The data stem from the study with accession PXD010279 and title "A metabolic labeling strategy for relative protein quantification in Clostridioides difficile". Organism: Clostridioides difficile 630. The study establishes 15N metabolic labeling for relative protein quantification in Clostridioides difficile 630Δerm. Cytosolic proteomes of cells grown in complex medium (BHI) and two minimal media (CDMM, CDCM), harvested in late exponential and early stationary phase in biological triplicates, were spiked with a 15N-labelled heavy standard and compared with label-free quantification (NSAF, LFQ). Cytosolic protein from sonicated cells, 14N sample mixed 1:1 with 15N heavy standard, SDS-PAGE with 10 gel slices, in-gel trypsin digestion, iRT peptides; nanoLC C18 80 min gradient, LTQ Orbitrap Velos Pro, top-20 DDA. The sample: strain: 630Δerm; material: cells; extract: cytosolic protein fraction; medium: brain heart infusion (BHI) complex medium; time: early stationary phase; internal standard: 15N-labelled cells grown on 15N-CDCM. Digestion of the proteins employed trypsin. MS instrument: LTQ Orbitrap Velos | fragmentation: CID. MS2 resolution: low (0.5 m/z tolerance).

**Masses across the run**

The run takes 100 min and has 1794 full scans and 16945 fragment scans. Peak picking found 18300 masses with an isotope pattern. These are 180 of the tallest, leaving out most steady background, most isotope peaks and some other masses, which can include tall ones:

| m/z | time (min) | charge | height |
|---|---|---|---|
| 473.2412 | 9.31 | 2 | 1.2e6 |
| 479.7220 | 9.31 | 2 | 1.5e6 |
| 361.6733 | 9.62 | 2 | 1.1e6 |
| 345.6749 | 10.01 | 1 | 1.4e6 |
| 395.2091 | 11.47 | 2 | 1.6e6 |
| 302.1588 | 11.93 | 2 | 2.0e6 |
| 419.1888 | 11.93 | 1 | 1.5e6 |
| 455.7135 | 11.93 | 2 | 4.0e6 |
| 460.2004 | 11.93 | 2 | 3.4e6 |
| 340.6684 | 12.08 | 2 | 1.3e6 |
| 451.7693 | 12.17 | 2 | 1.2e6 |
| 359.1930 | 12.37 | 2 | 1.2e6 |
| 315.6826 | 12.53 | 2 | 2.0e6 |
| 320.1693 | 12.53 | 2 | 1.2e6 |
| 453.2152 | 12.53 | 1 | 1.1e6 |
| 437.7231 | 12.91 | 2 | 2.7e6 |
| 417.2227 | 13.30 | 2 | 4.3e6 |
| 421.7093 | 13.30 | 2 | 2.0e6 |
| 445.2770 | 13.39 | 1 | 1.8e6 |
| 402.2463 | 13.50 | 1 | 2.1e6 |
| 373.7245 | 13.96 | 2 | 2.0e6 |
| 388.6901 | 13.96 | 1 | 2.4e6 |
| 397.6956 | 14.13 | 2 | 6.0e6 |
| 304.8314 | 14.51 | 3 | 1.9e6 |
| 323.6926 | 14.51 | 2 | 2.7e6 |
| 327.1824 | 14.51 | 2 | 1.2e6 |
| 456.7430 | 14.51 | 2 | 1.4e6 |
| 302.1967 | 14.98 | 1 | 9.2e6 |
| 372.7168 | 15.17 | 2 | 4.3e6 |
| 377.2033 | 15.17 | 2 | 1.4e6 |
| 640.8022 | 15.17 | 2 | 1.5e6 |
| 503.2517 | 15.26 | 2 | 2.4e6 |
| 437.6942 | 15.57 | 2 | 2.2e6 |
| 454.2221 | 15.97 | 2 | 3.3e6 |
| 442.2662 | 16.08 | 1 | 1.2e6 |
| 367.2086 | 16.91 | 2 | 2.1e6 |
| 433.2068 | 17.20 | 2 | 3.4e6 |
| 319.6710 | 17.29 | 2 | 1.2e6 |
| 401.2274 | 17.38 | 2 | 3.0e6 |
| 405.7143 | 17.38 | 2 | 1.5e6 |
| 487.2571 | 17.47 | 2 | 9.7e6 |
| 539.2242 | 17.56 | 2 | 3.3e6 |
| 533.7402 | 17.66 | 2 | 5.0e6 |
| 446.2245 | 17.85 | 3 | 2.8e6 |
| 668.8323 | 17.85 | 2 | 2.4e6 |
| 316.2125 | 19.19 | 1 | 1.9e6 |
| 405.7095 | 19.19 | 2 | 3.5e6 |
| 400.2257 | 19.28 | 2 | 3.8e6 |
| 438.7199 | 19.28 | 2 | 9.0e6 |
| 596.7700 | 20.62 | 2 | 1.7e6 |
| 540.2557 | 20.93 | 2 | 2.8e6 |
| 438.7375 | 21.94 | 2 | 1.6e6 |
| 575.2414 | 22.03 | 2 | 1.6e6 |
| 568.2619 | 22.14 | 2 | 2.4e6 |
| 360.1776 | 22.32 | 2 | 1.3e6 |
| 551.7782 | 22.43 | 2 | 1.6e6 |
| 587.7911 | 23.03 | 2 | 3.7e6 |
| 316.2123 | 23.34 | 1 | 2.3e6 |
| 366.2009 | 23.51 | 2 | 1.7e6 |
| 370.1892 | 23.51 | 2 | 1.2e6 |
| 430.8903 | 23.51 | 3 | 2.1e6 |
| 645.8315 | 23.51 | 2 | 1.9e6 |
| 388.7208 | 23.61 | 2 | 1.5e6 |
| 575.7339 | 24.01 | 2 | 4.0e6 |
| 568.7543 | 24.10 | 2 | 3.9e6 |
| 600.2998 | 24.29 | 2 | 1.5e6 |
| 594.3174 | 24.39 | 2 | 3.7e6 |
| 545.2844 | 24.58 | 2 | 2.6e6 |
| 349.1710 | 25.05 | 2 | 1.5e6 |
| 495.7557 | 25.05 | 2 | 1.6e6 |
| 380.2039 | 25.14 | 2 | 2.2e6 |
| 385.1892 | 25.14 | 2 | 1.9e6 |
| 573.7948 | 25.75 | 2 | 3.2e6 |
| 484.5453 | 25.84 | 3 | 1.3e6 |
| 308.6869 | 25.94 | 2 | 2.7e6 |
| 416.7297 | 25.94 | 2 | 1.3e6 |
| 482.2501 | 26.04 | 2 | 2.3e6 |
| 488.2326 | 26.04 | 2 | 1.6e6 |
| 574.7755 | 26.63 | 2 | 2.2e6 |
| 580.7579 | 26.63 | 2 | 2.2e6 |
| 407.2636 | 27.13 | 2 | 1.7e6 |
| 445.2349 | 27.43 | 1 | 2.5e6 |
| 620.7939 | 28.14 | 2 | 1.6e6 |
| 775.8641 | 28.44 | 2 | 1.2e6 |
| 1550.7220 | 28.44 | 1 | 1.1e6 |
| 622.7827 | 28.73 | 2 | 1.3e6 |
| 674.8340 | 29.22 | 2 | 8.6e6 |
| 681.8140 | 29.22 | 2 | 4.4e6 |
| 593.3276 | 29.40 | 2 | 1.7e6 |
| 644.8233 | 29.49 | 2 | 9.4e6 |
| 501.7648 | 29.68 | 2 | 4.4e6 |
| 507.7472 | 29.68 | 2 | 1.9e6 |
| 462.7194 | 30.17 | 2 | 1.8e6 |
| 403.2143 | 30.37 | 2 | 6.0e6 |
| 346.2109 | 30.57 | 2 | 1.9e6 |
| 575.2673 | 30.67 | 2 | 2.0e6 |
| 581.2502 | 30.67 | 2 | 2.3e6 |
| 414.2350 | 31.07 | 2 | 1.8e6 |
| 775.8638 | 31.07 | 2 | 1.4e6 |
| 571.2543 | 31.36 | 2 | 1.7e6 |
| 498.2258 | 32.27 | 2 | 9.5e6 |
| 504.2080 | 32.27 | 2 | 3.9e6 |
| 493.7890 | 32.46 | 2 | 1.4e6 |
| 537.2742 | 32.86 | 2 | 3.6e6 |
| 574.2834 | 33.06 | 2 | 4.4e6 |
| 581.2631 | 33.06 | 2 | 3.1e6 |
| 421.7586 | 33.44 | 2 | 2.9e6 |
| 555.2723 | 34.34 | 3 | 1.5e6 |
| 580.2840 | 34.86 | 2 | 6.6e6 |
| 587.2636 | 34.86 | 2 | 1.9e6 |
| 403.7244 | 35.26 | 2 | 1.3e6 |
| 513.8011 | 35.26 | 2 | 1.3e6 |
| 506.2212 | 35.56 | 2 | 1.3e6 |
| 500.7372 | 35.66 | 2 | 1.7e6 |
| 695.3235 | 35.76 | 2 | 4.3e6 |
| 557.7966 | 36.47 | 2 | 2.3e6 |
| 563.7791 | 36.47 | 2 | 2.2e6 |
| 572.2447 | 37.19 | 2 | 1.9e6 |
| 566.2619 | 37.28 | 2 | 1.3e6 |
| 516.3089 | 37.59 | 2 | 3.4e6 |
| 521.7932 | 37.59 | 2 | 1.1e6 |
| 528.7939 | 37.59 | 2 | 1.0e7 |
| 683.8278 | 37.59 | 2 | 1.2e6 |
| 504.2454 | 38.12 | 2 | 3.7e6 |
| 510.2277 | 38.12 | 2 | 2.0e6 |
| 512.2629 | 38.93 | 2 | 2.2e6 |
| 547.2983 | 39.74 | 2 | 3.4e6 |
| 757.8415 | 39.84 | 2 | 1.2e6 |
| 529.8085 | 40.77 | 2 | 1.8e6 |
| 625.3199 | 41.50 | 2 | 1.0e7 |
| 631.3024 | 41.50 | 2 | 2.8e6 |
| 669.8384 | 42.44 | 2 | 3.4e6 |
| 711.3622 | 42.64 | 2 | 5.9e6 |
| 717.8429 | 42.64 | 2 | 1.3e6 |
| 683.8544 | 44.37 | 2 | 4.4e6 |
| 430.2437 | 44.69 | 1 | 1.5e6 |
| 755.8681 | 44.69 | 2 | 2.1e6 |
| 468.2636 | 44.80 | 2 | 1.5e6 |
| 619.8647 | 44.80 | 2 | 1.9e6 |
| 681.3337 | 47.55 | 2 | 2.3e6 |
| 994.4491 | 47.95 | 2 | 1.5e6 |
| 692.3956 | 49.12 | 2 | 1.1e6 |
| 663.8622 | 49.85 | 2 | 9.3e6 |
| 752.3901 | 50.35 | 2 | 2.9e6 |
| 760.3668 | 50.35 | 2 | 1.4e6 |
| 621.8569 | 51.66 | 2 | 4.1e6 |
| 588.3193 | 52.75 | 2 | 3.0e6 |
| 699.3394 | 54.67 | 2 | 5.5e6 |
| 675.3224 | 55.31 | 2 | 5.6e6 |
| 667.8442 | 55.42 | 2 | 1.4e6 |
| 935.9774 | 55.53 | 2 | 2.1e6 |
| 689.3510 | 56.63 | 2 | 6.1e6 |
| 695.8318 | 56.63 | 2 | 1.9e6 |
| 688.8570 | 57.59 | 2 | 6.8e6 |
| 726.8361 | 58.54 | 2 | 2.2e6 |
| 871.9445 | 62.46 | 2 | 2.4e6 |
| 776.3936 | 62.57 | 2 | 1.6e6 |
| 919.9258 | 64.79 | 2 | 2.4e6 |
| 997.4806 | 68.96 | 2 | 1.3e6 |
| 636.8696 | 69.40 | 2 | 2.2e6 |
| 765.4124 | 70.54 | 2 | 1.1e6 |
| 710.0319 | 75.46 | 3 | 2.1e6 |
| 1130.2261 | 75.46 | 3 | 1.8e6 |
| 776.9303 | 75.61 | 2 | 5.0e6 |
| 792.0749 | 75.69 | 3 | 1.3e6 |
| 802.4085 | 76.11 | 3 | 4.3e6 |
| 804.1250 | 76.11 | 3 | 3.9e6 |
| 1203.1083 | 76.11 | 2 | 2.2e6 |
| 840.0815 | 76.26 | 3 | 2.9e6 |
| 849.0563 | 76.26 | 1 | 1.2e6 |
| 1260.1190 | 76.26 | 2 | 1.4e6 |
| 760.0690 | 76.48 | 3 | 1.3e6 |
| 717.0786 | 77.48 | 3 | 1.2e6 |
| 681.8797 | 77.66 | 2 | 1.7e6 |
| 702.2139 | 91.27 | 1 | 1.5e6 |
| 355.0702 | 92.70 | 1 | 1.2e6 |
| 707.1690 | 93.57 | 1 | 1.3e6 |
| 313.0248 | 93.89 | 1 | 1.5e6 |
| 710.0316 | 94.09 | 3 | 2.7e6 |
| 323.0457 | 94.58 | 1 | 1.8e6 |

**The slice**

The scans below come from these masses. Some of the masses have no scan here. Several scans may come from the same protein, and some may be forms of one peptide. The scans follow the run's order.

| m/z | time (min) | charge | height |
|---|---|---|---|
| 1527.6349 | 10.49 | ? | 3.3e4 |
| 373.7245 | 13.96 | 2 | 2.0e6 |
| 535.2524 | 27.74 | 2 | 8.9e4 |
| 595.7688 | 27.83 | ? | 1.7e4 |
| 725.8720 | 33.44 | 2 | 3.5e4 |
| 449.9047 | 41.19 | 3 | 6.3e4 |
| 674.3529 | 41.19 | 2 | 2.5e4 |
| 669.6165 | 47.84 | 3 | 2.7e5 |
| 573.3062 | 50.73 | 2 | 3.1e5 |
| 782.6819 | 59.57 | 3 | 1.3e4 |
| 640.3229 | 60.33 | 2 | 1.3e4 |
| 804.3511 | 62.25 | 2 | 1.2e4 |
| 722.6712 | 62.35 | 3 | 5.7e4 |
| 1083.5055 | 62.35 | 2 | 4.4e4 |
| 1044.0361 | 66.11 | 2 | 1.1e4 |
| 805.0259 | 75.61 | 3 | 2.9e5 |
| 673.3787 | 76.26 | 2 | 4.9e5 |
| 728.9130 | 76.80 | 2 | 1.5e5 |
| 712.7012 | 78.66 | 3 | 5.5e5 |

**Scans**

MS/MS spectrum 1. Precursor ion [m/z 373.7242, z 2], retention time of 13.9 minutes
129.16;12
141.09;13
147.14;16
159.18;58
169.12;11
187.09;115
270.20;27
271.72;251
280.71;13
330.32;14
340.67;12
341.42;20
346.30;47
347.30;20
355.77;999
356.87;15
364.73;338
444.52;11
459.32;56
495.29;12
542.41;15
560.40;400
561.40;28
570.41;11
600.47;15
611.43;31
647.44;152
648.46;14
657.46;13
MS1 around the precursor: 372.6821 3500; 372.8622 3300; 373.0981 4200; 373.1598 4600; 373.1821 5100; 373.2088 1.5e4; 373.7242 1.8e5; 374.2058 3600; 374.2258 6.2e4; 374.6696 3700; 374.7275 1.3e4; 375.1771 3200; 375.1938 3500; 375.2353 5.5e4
Fragment assignments:
346.30  y3
459.32  y4
560.40  y5
647.44  y6
187.09  b2
271.72  y5-H2O++
270.20  b3-H2O
159.18  a2
364.73  parent-H2O++
561.40  y5 13C
648.46  y6 13C
Candidate: VSTLAQK
Probability correct: 0.99

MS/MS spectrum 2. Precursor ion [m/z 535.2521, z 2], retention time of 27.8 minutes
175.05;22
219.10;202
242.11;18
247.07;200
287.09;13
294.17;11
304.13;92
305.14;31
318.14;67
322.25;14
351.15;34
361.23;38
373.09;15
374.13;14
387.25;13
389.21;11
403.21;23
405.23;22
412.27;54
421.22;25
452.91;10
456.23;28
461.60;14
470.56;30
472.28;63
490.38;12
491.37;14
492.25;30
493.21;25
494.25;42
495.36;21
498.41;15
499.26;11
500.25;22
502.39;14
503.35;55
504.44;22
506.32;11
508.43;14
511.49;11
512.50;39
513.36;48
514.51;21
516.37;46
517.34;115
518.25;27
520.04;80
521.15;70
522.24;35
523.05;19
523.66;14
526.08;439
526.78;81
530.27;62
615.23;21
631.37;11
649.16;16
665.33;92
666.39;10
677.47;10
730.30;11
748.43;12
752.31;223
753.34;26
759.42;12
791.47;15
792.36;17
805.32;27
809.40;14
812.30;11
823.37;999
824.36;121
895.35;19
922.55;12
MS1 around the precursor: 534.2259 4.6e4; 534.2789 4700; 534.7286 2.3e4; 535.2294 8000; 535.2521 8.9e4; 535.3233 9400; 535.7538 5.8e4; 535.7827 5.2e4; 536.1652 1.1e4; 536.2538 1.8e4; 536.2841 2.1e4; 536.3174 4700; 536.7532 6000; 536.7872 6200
Fragment assignments:
175.05  y1
421.22  y3
665.33  y5
752.31  y6
823.37  y7
412.27  y7++
247.07  b2
318.14  b3
405.23  b4
304.13  y2-H2O
805.32  y7-H2O
516.37  b5-H2O
219.10  a2
526.08  parent-H2O++
666.39  y5 13C
753.34  y6 13C
824.36  y7 13C
Candidate: FVASEDVM[Oxidation]R
Probability correct: 0.99

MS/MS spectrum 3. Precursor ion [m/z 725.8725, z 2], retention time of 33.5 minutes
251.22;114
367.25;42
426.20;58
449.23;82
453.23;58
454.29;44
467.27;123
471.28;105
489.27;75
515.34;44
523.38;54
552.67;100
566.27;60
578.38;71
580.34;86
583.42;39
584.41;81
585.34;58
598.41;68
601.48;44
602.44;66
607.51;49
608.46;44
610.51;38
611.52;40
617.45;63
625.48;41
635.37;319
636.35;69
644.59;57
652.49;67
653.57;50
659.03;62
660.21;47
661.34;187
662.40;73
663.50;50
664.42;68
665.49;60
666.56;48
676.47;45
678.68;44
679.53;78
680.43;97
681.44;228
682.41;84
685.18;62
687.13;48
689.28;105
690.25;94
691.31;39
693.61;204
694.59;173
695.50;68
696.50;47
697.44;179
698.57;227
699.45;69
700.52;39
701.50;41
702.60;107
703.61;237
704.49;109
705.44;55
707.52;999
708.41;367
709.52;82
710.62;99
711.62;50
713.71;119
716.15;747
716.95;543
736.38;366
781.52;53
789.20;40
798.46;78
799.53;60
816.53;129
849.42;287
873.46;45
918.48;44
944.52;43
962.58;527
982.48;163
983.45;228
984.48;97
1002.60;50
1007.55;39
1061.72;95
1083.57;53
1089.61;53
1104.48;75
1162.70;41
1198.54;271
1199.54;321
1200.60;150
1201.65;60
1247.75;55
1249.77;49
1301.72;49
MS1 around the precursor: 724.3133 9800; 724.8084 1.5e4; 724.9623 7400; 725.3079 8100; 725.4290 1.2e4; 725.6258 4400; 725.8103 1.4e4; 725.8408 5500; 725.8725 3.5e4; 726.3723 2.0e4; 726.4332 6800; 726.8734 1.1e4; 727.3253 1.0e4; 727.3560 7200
Fragment assignments:
449.23  y5
578.38  y6
635.37  y7
736.38  y8
849.42  y9
962.58  y10
1061.72  y11
1162.70  y12
1249.77  y13
489.27  b5
602.44  b6
816.53  b8
873.46  b9
1002.60  b10
1089.61  b11
1247.75  b13
944.52  y10-H2O
471.28  b5-H2O
584.41  b6-H2O
697.44  b7-H2O
798.46  b8-H2O
636.35  y7 13C
Candidate: SNSTVLITGESGTGK
Probability correct: 0.99

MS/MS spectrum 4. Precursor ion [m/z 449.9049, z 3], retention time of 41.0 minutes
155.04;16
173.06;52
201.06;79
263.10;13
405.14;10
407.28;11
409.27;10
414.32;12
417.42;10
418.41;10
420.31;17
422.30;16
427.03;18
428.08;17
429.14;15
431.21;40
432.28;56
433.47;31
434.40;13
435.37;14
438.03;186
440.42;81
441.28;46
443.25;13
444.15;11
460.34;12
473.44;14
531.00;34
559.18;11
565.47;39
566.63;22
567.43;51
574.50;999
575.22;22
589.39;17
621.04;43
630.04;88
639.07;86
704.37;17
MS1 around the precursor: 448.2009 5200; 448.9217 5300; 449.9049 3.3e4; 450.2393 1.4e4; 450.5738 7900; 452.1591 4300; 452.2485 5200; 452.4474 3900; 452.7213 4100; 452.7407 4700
Fragment assignments:
574.50  y10++
639.07  y11++
201.06  b2
565.47  y10-H2O++
630.04  y11-H2O++
173.06  a2
Candidate: AESDKIDESLLK
Probability correct: 0.99

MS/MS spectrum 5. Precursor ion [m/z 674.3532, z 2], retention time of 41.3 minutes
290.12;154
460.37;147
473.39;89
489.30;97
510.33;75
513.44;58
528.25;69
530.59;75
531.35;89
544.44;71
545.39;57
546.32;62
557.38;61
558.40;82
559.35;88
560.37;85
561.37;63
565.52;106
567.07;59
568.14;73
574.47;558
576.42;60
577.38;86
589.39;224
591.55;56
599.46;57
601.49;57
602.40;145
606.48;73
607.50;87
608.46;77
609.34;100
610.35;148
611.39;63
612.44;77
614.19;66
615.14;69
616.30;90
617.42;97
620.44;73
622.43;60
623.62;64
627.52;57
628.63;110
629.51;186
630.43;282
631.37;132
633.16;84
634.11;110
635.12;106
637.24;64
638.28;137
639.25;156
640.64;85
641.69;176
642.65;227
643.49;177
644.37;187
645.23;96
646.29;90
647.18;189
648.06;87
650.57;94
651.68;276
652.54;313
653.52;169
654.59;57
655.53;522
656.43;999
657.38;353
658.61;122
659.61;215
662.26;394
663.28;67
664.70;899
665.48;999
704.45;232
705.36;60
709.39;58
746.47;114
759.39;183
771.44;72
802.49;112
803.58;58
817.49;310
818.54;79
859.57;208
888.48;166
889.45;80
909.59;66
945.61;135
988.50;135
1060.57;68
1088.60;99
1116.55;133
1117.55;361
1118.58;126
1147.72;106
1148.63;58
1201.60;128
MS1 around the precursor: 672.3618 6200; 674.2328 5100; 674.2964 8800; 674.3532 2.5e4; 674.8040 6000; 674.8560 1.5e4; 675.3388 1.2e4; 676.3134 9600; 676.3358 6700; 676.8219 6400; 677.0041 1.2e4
Fragment assignments:
460.37  y4
589.39  y5
704.45  y6
817.49  y7
945.61  y8
473.39  y8++
1147.72  y10
574.47  y10++
531.35  b5
644.37  b6
759.39  b7
888.48  b8
1088.60  b10
1201.60  b11
665.48  parent-H2O++
645.23  b6 13C
705.36  y6 13C
818.54  y7 13C
889.45  b8 13C
1148.63  y10 13C
Candidate: AESDKIDESLLK
Probability correct: 0.99

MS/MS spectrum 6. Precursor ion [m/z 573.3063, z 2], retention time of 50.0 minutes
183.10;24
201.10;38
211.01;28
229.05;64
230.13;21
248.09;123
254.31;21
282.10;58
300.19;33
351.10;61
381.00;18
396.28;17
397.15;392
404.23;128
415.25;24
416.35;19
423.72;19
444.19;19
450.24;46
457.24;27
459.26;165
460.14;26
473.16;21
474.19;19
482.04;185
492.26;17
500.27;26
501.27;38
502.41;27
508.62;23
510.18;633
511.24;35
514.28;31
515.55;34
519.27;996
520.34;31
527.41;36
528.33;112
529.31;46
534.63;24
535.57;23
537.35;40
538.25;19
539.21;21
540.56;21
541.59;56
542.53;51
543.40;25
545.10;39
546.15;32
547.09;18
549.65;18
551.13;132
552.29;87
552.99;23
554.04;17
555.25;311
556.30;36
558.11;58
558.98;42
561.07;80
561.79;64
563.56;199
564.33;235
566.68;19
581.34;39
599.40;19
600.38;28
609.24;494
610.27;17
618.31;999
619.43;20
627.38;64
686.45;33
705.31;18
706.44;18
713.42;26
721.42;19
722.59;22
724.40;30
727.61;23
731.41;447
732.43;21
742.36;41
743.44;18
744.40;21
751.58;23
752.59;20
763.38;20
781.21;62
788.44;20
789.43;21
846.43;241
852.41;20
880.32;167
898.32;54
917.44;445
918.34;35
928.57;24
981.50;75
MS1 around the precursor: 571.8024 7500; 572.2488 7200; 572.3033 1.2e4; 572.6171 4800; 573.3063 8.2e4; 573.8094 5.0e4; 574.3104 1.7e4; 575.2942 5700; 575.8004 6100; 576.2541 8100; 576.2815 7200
Fragment assignments:
248.09  y2
404.23  y4
519.27  y5
618.31  y6
731.41  y7
846.43  y8
917.44  y9
459.26  y9++
229.05  b2
300.19  b3
415.25  b4
528.33  b5
627.38  b6
742.36  b7
501.27  y5-H2O
600.38  y6-H2O
713.42  y7-H2O
211.01  b2-H2O
282.10  b3-H2O
397.15  b4-H2O
510.18  b5-H2O
609.24  b6-H2O
724.40  b7-H2O
880.32  b9-H2O
981.50  b10-H2O
201.10  a2
564.33  parent-H2O++
511.24  b5-H2O 13C
520.34  y5 13C
529.31  b5 13C
610.27  b6-H2O 13C
619.43  y6 13C
732.43  y7 13C
743.44  b7 13C
918.34  y9 13C
Candidate: EVADLVDGVTK
Probability correct: 0.99

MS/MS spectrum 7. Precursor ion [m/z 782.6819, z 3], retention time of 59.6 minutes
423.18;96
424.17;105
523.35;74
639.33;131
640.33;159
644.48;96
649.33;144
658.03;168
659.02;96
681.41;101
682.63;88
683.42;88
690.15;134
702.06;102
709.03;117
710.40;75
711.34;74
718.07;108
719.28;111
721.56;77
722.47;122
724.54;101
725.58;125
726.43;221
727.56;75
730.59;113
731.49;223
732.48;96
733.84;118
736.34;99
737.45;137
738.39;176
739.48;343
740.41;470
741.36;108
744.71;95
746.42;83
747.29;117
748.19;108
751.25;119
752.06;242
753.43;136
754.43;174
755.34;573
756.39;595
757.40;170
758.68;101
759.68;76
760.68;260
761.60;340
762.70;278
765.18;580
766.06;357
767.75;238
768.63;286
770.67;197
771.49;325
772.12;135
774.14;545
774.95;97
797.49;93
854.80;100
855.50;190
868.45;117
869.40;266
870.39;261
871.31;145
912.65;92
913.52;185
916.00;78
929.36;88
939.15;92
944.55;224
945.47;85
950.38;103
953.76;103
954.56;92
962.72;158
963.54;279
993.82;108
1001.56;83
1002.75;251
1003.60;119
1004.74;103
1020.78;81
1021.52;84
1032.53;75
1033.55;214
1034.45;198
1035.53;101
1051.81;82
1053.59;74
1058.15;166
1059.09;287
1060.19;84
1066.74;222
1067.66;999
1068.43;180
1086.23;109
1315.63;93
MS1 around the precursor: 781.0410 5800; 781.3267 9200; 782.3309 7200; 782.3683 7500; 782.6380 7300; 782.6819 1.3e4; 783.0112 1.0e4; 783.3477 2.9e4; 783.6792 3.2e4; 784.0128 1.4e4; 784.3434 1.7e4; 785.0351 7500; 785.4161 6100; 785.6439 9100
Fragment assignments: -
Candidate: unknown

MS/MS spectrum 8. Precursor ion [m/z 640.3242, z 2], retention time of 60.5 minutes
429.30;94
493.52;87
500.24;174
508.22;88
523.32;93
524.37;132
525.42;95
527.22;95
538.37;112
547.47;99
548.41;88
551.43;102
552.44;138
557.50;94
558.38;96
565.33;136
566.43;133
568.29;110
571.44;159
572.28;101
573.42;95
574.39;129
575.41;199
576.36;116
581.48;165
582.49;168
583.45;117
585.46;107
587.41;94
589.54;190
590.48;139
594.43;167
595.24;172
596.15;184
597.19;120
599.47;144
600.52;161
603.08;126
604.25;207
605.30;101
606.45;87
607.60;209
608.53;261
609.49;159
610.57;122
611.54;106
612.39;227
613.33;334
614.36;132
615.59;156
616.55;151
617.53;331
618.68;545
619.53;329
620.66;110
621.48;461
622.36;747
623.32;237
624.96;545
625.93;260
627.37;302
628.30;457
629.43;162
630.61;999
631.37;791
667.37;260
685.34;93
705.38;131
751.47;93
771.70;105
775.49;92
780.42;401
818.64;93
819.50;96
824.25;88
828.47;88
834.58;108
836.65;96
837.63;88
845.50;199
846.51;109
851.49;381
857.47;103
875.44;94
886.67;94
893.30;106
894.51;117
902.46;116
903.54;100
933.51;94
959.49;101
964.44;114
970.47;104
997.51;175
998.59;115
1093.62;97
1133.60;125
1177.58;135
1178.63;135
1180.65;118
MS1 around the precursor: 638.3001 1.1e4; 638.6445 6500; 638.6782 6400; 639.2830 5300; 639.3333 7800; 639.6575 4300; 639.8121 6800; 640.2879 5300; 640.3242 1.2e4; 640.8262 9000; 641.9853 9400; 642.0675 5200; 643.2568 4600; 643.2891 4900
Fragment assignments:
552.44  y4
667.37  y5
780.42  y6
851.49  y7
964.44  y8
1093.62  y9
429.30  b4
500.24  b5
613.33  b6
857.47  b8
970.47  b9
1133.60  b10
614.36  b6 13C
Candidate: GEELALDELYK
Probability correct: 0.99

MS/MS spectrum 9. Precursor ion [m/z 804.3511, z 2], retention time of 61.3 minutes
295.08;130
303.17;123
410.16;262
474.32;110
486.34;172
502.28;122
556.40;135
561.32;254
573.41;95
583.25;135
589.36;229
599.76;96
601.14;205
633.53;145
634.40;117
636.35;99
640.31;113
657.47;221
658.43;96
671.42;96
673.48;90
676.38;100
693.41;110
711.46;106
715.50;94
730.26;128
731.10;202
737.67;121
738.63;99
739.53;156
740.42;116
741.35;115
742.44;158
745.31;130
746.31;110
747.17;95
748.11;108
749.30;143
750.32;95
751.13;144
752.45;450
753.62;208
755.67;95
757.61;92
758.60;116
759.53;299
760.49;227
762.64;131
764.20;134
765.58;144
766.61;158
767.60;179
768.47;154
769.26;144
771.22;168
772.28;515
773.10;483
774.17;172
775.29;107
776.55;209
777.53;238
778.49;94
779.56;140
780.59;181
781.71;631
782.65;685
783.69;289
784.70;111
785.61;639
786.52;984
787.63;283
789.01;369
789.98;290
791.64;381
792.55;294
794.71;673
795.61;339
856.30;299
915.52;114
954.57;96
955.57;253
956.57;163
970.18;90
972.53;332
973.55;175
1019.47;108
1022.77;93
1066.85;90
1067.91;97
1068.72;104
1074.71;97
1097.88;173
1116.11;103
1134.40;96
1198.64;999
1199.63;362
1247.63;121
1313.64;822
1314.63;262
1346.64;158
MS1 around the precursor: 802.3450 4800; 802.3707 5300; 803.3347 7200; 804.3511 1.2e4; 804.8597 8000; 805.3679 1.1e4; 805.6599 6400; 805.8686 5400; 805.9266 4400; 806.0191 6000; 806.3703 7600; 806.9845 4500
Fragment assignments:
474.32  y4
589.36  y5
752.45  y6
915.52  y7
972.53  y8
1198.64  y10
1313.64  y11
657.47  y11++
731.10  y12++
295.08  b2
410.16  b3
636.35  b5
856.30  b7
1019.47  b8
1134.40  b9
1346.64  b11
753.62  y6 13C
973.55  y8 13C
1199.63  y10 13C
1314.63  y11 13C
Candidate: FM[Oxidation]DPEGYYDLVSR
Probability correct: 0.90

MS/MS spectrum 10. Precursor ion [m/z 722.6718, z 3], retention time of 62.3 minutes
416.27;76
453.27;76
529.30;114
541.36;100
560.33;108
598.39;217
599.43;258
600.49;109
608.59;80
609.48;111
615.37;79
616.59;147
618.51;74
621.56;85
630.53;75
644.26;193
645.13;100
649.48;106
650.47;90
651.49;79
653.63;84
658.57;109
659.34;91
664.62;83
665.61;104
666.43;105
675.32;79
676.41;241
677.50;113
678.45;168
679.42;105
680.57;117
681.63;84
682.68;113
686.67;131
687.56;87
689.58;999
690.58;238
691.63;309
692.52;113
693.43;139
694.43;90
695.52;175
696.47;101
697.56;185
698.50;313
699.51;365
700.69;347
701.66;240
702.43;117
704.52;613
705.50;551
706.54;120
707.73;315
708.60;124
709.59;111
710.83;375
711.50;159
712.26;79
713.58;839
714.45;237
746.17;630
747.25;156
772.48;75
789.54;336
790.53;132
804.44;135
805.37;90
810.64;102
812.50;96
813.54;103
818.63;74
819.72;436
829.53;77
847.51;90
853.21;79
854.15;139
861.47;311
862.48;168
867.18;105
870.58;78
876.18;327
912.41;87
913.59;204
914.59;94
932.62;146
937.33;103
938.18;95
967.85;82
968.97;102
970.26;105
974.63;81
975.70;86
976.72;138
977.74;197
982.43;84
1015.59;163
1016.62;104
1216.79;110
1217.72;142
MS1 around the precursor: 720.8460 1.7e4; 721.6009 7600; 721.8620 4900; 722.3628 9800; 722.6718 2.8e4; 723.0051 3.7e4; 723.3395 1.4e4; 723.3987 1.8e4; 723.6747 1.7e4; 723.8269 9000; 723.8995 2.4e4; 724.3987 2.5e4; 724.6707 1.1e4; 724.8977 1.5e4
Fragment assignments:
560.33  y6
804.44  y8
861.47  y9
746.17  y16++
819.72  y17++
876.18  y18++
416.27  b4
529.30  b5
676.41  b6
789.54  b7
653.63  b13++
772.48  b7-NH3
689.58  y15++ or y7
932.62  y10 or y19++
677.50  b6 13C
790.53  b7 13C
805.37  y8 13C
862.48  y9 13C
Candidate: SSQIIM[Oxidation]LPGGFSAGDEPDGSGK
Probability correct: 0.90

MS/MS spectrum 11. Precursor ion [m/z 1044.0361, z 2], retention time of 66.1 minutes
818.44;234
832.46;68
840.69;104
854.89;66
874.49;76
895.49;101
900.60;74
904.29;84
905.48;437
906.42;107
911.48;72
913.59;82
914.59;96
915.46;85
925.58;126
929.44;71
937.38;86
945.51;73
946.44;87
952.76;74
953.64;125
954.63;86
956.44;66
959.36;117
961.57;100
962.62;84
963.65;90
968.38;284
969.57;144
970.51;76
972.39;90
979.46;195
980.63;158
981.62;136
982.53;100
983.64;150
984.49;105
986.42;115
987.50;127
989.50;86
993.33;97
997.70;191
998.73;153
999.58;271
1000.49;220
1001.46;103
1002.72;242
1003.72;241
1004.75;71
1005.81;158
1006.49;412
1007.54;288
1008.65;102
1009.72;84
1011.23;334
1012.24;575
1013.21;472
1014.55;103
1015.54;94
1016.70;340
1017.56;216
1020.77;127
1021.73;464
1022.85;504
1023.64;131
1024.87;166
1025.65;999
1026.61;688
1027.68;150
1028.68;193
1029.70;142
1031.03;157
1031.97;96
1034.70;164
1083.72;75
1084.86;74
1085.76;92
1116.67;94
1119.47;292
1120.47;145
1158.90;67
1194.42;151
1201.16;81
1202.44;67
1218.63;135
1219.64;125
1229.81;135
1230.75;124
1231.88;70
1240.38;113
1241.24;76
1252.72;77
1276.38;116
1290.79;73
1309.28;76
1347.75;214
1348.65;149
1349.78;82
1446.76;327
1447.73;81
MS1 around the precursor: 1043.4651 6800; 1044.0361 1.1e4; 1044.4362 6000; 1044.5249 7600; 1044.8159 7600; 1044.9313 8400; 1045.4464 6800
Fragment assignments:
818.44  y8
905.48  y9
1006.49  y10
1119.47  y11
1218.63  y12
1347.75  y13
1446.76  y14
989.50  y10-NH3
1252.72  b12-NH3
906.42  y9 13C
1007.54  y10 13C
1120.47  y11 13C
1219.64  y12 13C
1348.65  y13 13C
1447.73  y14 13C
Candidate: LQN[Deamidated]GNIVEVLTSSNSNGPSR
Probability correct: 0.40
Alternative assignments: LQNGN[Deamidated]IVEVLTSSNSNGPSR - 0.10; LQNGNIVEVLTSSNSNGPSR as its M+1 isotope - 0.10

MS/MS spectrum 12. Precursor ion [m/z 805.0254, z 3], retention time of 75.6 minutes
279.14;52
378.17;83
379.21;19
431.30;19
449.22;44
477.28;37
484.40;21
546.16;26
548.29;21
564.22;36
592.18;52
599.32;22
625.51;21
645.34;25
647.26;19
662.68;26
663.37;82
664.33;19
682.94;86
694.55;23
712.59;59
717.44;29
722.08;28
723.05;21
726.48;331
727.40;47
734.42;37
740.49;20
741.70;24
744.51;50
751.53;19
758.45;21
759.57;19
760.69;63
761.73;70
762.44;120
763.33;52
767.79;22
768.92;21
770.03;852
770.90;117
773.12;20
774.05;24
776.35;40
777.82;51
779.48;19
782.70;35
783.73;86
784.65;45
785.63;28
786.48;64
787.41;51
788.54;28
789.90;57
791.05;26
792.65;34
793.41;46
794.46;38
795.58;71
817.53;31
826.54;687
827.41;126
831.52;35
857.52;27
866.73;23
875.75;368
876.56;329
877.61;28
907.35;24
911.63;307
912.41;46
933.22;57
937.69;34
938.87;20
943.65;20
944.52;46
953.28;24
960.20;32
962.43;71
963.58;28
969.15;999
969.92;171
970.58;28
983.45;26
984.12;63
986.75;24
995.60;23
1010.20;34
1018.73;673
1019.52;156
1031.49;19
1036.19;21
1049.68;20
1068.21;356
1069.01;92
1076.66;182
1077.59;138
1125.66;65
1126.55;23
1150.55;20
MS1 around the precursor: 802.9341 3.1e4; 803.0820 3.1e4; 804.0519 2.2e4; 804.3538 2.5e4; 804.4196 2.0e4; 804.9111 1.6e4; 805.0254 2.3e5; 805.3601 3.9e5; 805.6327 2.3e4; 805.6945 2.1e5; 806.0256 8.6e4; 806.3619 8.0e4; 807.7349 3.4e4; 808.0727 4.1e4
Fragment assignments:
907.35  y7
682.94  y11++
726.48  y12++
770.03  y13++
826.54  y14++
911.63  y16++
969.15  y17++
1018.73  y18++
1068.21  y19++
279.14  b2
378.17  b3
477.28  b4
592.18  b5
663.37  b6
762.44  b7
962.43  b9
875.75  y15++ or b8
379.21  b3 13C
664.33  b6 13C
763.33  b7 13C
963.58  b9 13C
Candidate: YDVVDAVLSSDINDVSDM[Oxidation]HM[Oxidation]R
Probability correct: 0.98

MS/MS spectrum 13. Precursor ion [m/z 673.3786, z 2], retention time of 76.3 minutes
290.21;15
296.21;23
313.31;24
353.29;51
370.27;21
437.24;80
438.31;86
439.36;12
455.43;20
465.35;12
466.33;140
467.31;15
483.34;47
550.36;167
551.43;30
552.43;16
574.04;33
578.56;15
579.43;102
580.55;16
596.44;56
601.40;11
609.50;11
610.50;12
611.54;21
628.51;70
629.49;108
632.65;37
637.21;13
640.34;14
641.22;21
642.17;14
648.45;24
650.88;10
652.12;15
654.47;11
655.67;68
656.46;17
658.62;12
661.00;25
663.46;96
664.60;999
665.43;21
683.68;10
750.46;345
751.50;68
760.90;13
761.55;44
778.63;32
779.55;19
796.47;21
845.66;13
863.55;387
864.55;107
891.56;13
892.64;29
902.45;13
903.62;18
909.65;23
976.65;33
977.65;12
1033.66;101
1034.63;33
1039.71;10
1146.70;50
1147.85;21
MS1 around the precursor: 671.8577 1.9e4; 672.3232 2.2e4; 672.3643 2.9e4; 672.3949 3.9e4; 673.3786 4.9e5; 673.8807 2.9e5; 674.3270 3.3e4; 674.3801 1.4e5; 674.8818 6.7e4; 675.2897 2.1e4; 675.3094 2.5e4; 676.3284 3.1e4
Fragment assignments:
437.24  y3
550.36  y4
663.46  y5
750.46  y6
863.55  y7
976.65  y8
1033.66  y9
1146.70  y10
574.04  y10++
313.31  b3
370.27  b4
483.34  b5
596.44  b6
796.47  b8
909.65  b9
296.21  b3-NH3
353.29  b4-NH3
466.33  b5-NH3
579.43  b6-NH3
778.63  b8-H2O
892.64  b9-NH3
664.60  parent-H2O++
467.31  b5-NH3 13C
551.43  y4 13C
580.55  b6-NH3 13C
751.50  y6 13C
864.55  y7 13C
977.65  y8 13C
1034.63  y9 13C
1147.85  y10 13C
Candidate: QALGILSILM[Oxidation]DR
Probability correct: 0.99

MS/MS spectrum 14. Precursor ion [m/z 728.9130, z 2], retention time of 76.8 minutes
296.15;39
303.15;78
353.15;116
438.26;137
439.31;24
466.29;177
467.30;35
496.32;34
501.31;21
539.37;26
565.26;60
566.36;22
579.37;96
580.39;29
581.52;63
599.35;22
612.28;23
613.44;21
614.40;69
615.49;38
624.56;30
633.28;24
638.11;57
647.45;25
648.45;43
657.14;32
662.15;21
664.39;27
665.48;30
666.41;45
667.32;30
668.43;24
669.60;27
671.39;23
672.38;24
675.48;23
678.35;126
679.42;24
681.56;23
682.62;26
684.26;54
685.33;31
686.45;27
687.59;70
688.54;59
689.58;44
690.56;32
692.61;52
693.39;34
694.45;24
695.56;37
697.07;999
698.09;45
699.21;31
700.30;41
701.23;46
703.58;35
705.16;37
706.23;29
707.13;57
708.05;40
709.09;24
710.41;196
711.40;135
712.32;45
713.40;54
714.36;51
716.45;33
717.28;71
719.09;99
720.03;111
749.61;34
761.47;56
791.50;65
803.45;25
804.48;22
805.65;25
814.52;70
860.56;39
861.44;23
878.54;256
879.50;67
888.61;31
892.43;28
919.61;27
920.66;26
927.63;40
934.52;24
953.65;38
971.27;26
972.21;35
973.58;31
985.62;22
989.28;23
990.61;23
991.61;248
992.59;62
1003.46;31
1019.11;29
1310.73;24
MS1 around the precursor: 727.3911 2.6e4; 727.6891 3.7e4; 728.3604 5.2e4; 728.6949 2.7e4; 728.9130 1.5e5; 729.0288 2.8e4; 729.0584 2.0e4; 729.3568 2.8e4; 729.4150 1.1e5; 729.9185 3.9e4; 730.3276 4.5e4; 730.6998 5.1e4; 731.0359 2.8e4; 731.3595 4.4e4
Fragment assignments:
303.15  y2
565.26  y4
678.35  y5
791.50  y6
878.54  y7
991.61  y8
296.15  b3
353.15  b4
466.29  b5
579.37  b6
666.41  b7
1310.73  b12
860.56  y7-H2O
973.58  y8-H2O
648.45  b7-H2O
761.47  b8-H2O
438.26  a5
720.03  parent-H2O++
467.30  b5 13C
566.36  y4 13C
580.39  b6 13C
679.42  y5 13C
879.50  y7 13C
992.59  y8 13C
Candidate: [Gln->pyro-Glu]-QALGILSILM[Oxidation]DRK
Probability correct: 0.99

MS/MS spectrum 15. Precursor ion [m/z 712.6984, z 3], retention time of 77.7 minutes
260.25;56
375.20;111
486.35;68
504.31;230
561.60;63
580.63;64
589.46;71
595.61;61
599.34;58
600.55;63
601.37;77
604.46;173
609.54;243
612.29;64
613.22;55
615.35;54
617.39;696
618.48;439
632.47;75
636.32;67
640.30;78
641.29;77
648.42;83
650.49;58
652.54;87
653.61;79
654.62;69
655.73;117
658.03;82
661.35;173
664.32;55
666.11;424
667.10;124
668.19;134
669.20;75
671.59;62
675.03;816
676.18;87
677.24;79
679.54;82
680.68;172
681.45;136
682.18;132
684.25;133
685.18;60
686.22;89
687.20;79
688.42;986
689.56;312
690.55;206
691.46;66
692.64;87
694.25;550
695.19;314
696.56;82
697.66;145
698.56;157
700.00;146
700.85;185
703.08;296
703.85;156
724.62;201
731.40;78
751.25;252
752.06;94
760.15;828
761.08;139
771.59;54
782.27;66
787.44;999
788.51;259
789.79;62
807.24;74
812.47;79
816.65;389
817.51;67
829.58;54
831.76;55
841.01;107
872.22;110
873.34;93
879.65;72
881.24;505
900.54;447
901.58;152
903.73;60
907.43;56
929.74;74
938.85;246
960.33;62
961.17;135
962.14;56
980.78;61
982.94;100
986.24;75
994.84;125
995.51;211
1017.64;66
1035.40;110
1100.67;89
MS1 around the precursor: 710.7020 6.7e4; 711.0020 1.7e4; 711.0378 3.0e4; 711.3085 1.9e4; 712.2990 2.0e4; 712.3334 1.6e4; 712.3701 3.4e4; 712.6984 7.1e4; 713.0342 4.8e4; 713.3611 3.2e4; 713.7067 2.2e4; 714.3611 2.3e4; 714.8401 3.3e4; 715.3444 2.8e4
Fragment assignments: -
Candidate: unknown

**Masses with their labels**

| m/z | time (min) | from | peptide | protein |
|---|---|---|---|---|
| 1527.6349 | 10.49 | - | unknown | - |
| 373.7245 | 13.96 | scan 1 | VSTLAQK | glyS |
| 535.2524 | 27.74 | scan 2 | FVASEDVM[Oxidation]R | purL |
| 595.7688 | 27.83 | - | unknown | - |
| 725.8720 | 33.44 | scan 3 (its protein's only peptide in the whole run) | SNSTVLITGESGTGK | Transcriptional regulator, sigma-54-dependent (Q181V1) (rests on one peptide) |
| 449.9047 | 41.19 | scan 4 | AESDKIDESLLK | glyS |
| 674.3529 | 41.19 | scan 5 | AESDKIDESLLK | glyS |
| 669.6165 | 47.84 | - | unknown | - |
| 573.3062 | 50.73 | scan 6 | EVADLVDGVTK | relA |
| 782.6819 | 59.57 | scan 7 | unknown | - |
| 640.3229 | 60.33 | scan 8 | GEELALDELYK | purL |
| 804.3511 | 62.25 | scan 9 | FM[Oxidation]DPEGYYDLVSR | relA |
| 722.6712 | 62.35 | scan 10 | SSQIIM[Oxidation]LPGGFSAGDEPDGSGK | purL |
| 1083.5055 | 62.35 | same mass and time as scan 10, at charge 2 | SSQIIM[Oxidation]LPGGFSAGDEPDGSGK | purL |
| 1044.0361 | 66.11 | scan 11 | LQN[Deamidated]GNIVEVLTSSNSNGPSR (only a guess) | relA, if the peptide is right |
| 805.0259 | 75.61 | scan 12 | YDVVDAVLSSDINDVSDM[Oxidation]HM[Oxidation]R | glyS |
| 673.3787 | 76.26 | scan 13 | QALGILSILM[Oxidation]DR | glyS |
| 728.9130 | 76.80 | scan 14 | [Gln->pyro-Glu]-QALGILSILM[Oxidation]DRK | glyS |
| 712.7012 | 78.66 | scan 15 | unknown | - |

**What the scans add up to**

- Scans 1, 4, 5, 12, 13 and 14: 5 peptides of Glycine--tRNA ligase beta subunit (glyS, Q182B8). These scans cover residues 482-494, 543-563 and 586-604 of its 688 residues.
- Scans 2, 8 and 10: 3 peptides of Phosphoribosylformylglycinamidine synthase (purL, Q18CW3). These scans cover residues 953-963, 1058-1079 and 1181-1189 of its 1268 residues.
- Scans 6 and 9: 2 peptides of GTP diphosphokinase (relA, Q183H8). These scans cover residues 94-104 and 191-203 of its 735 residues. Scan 11 may belong here too.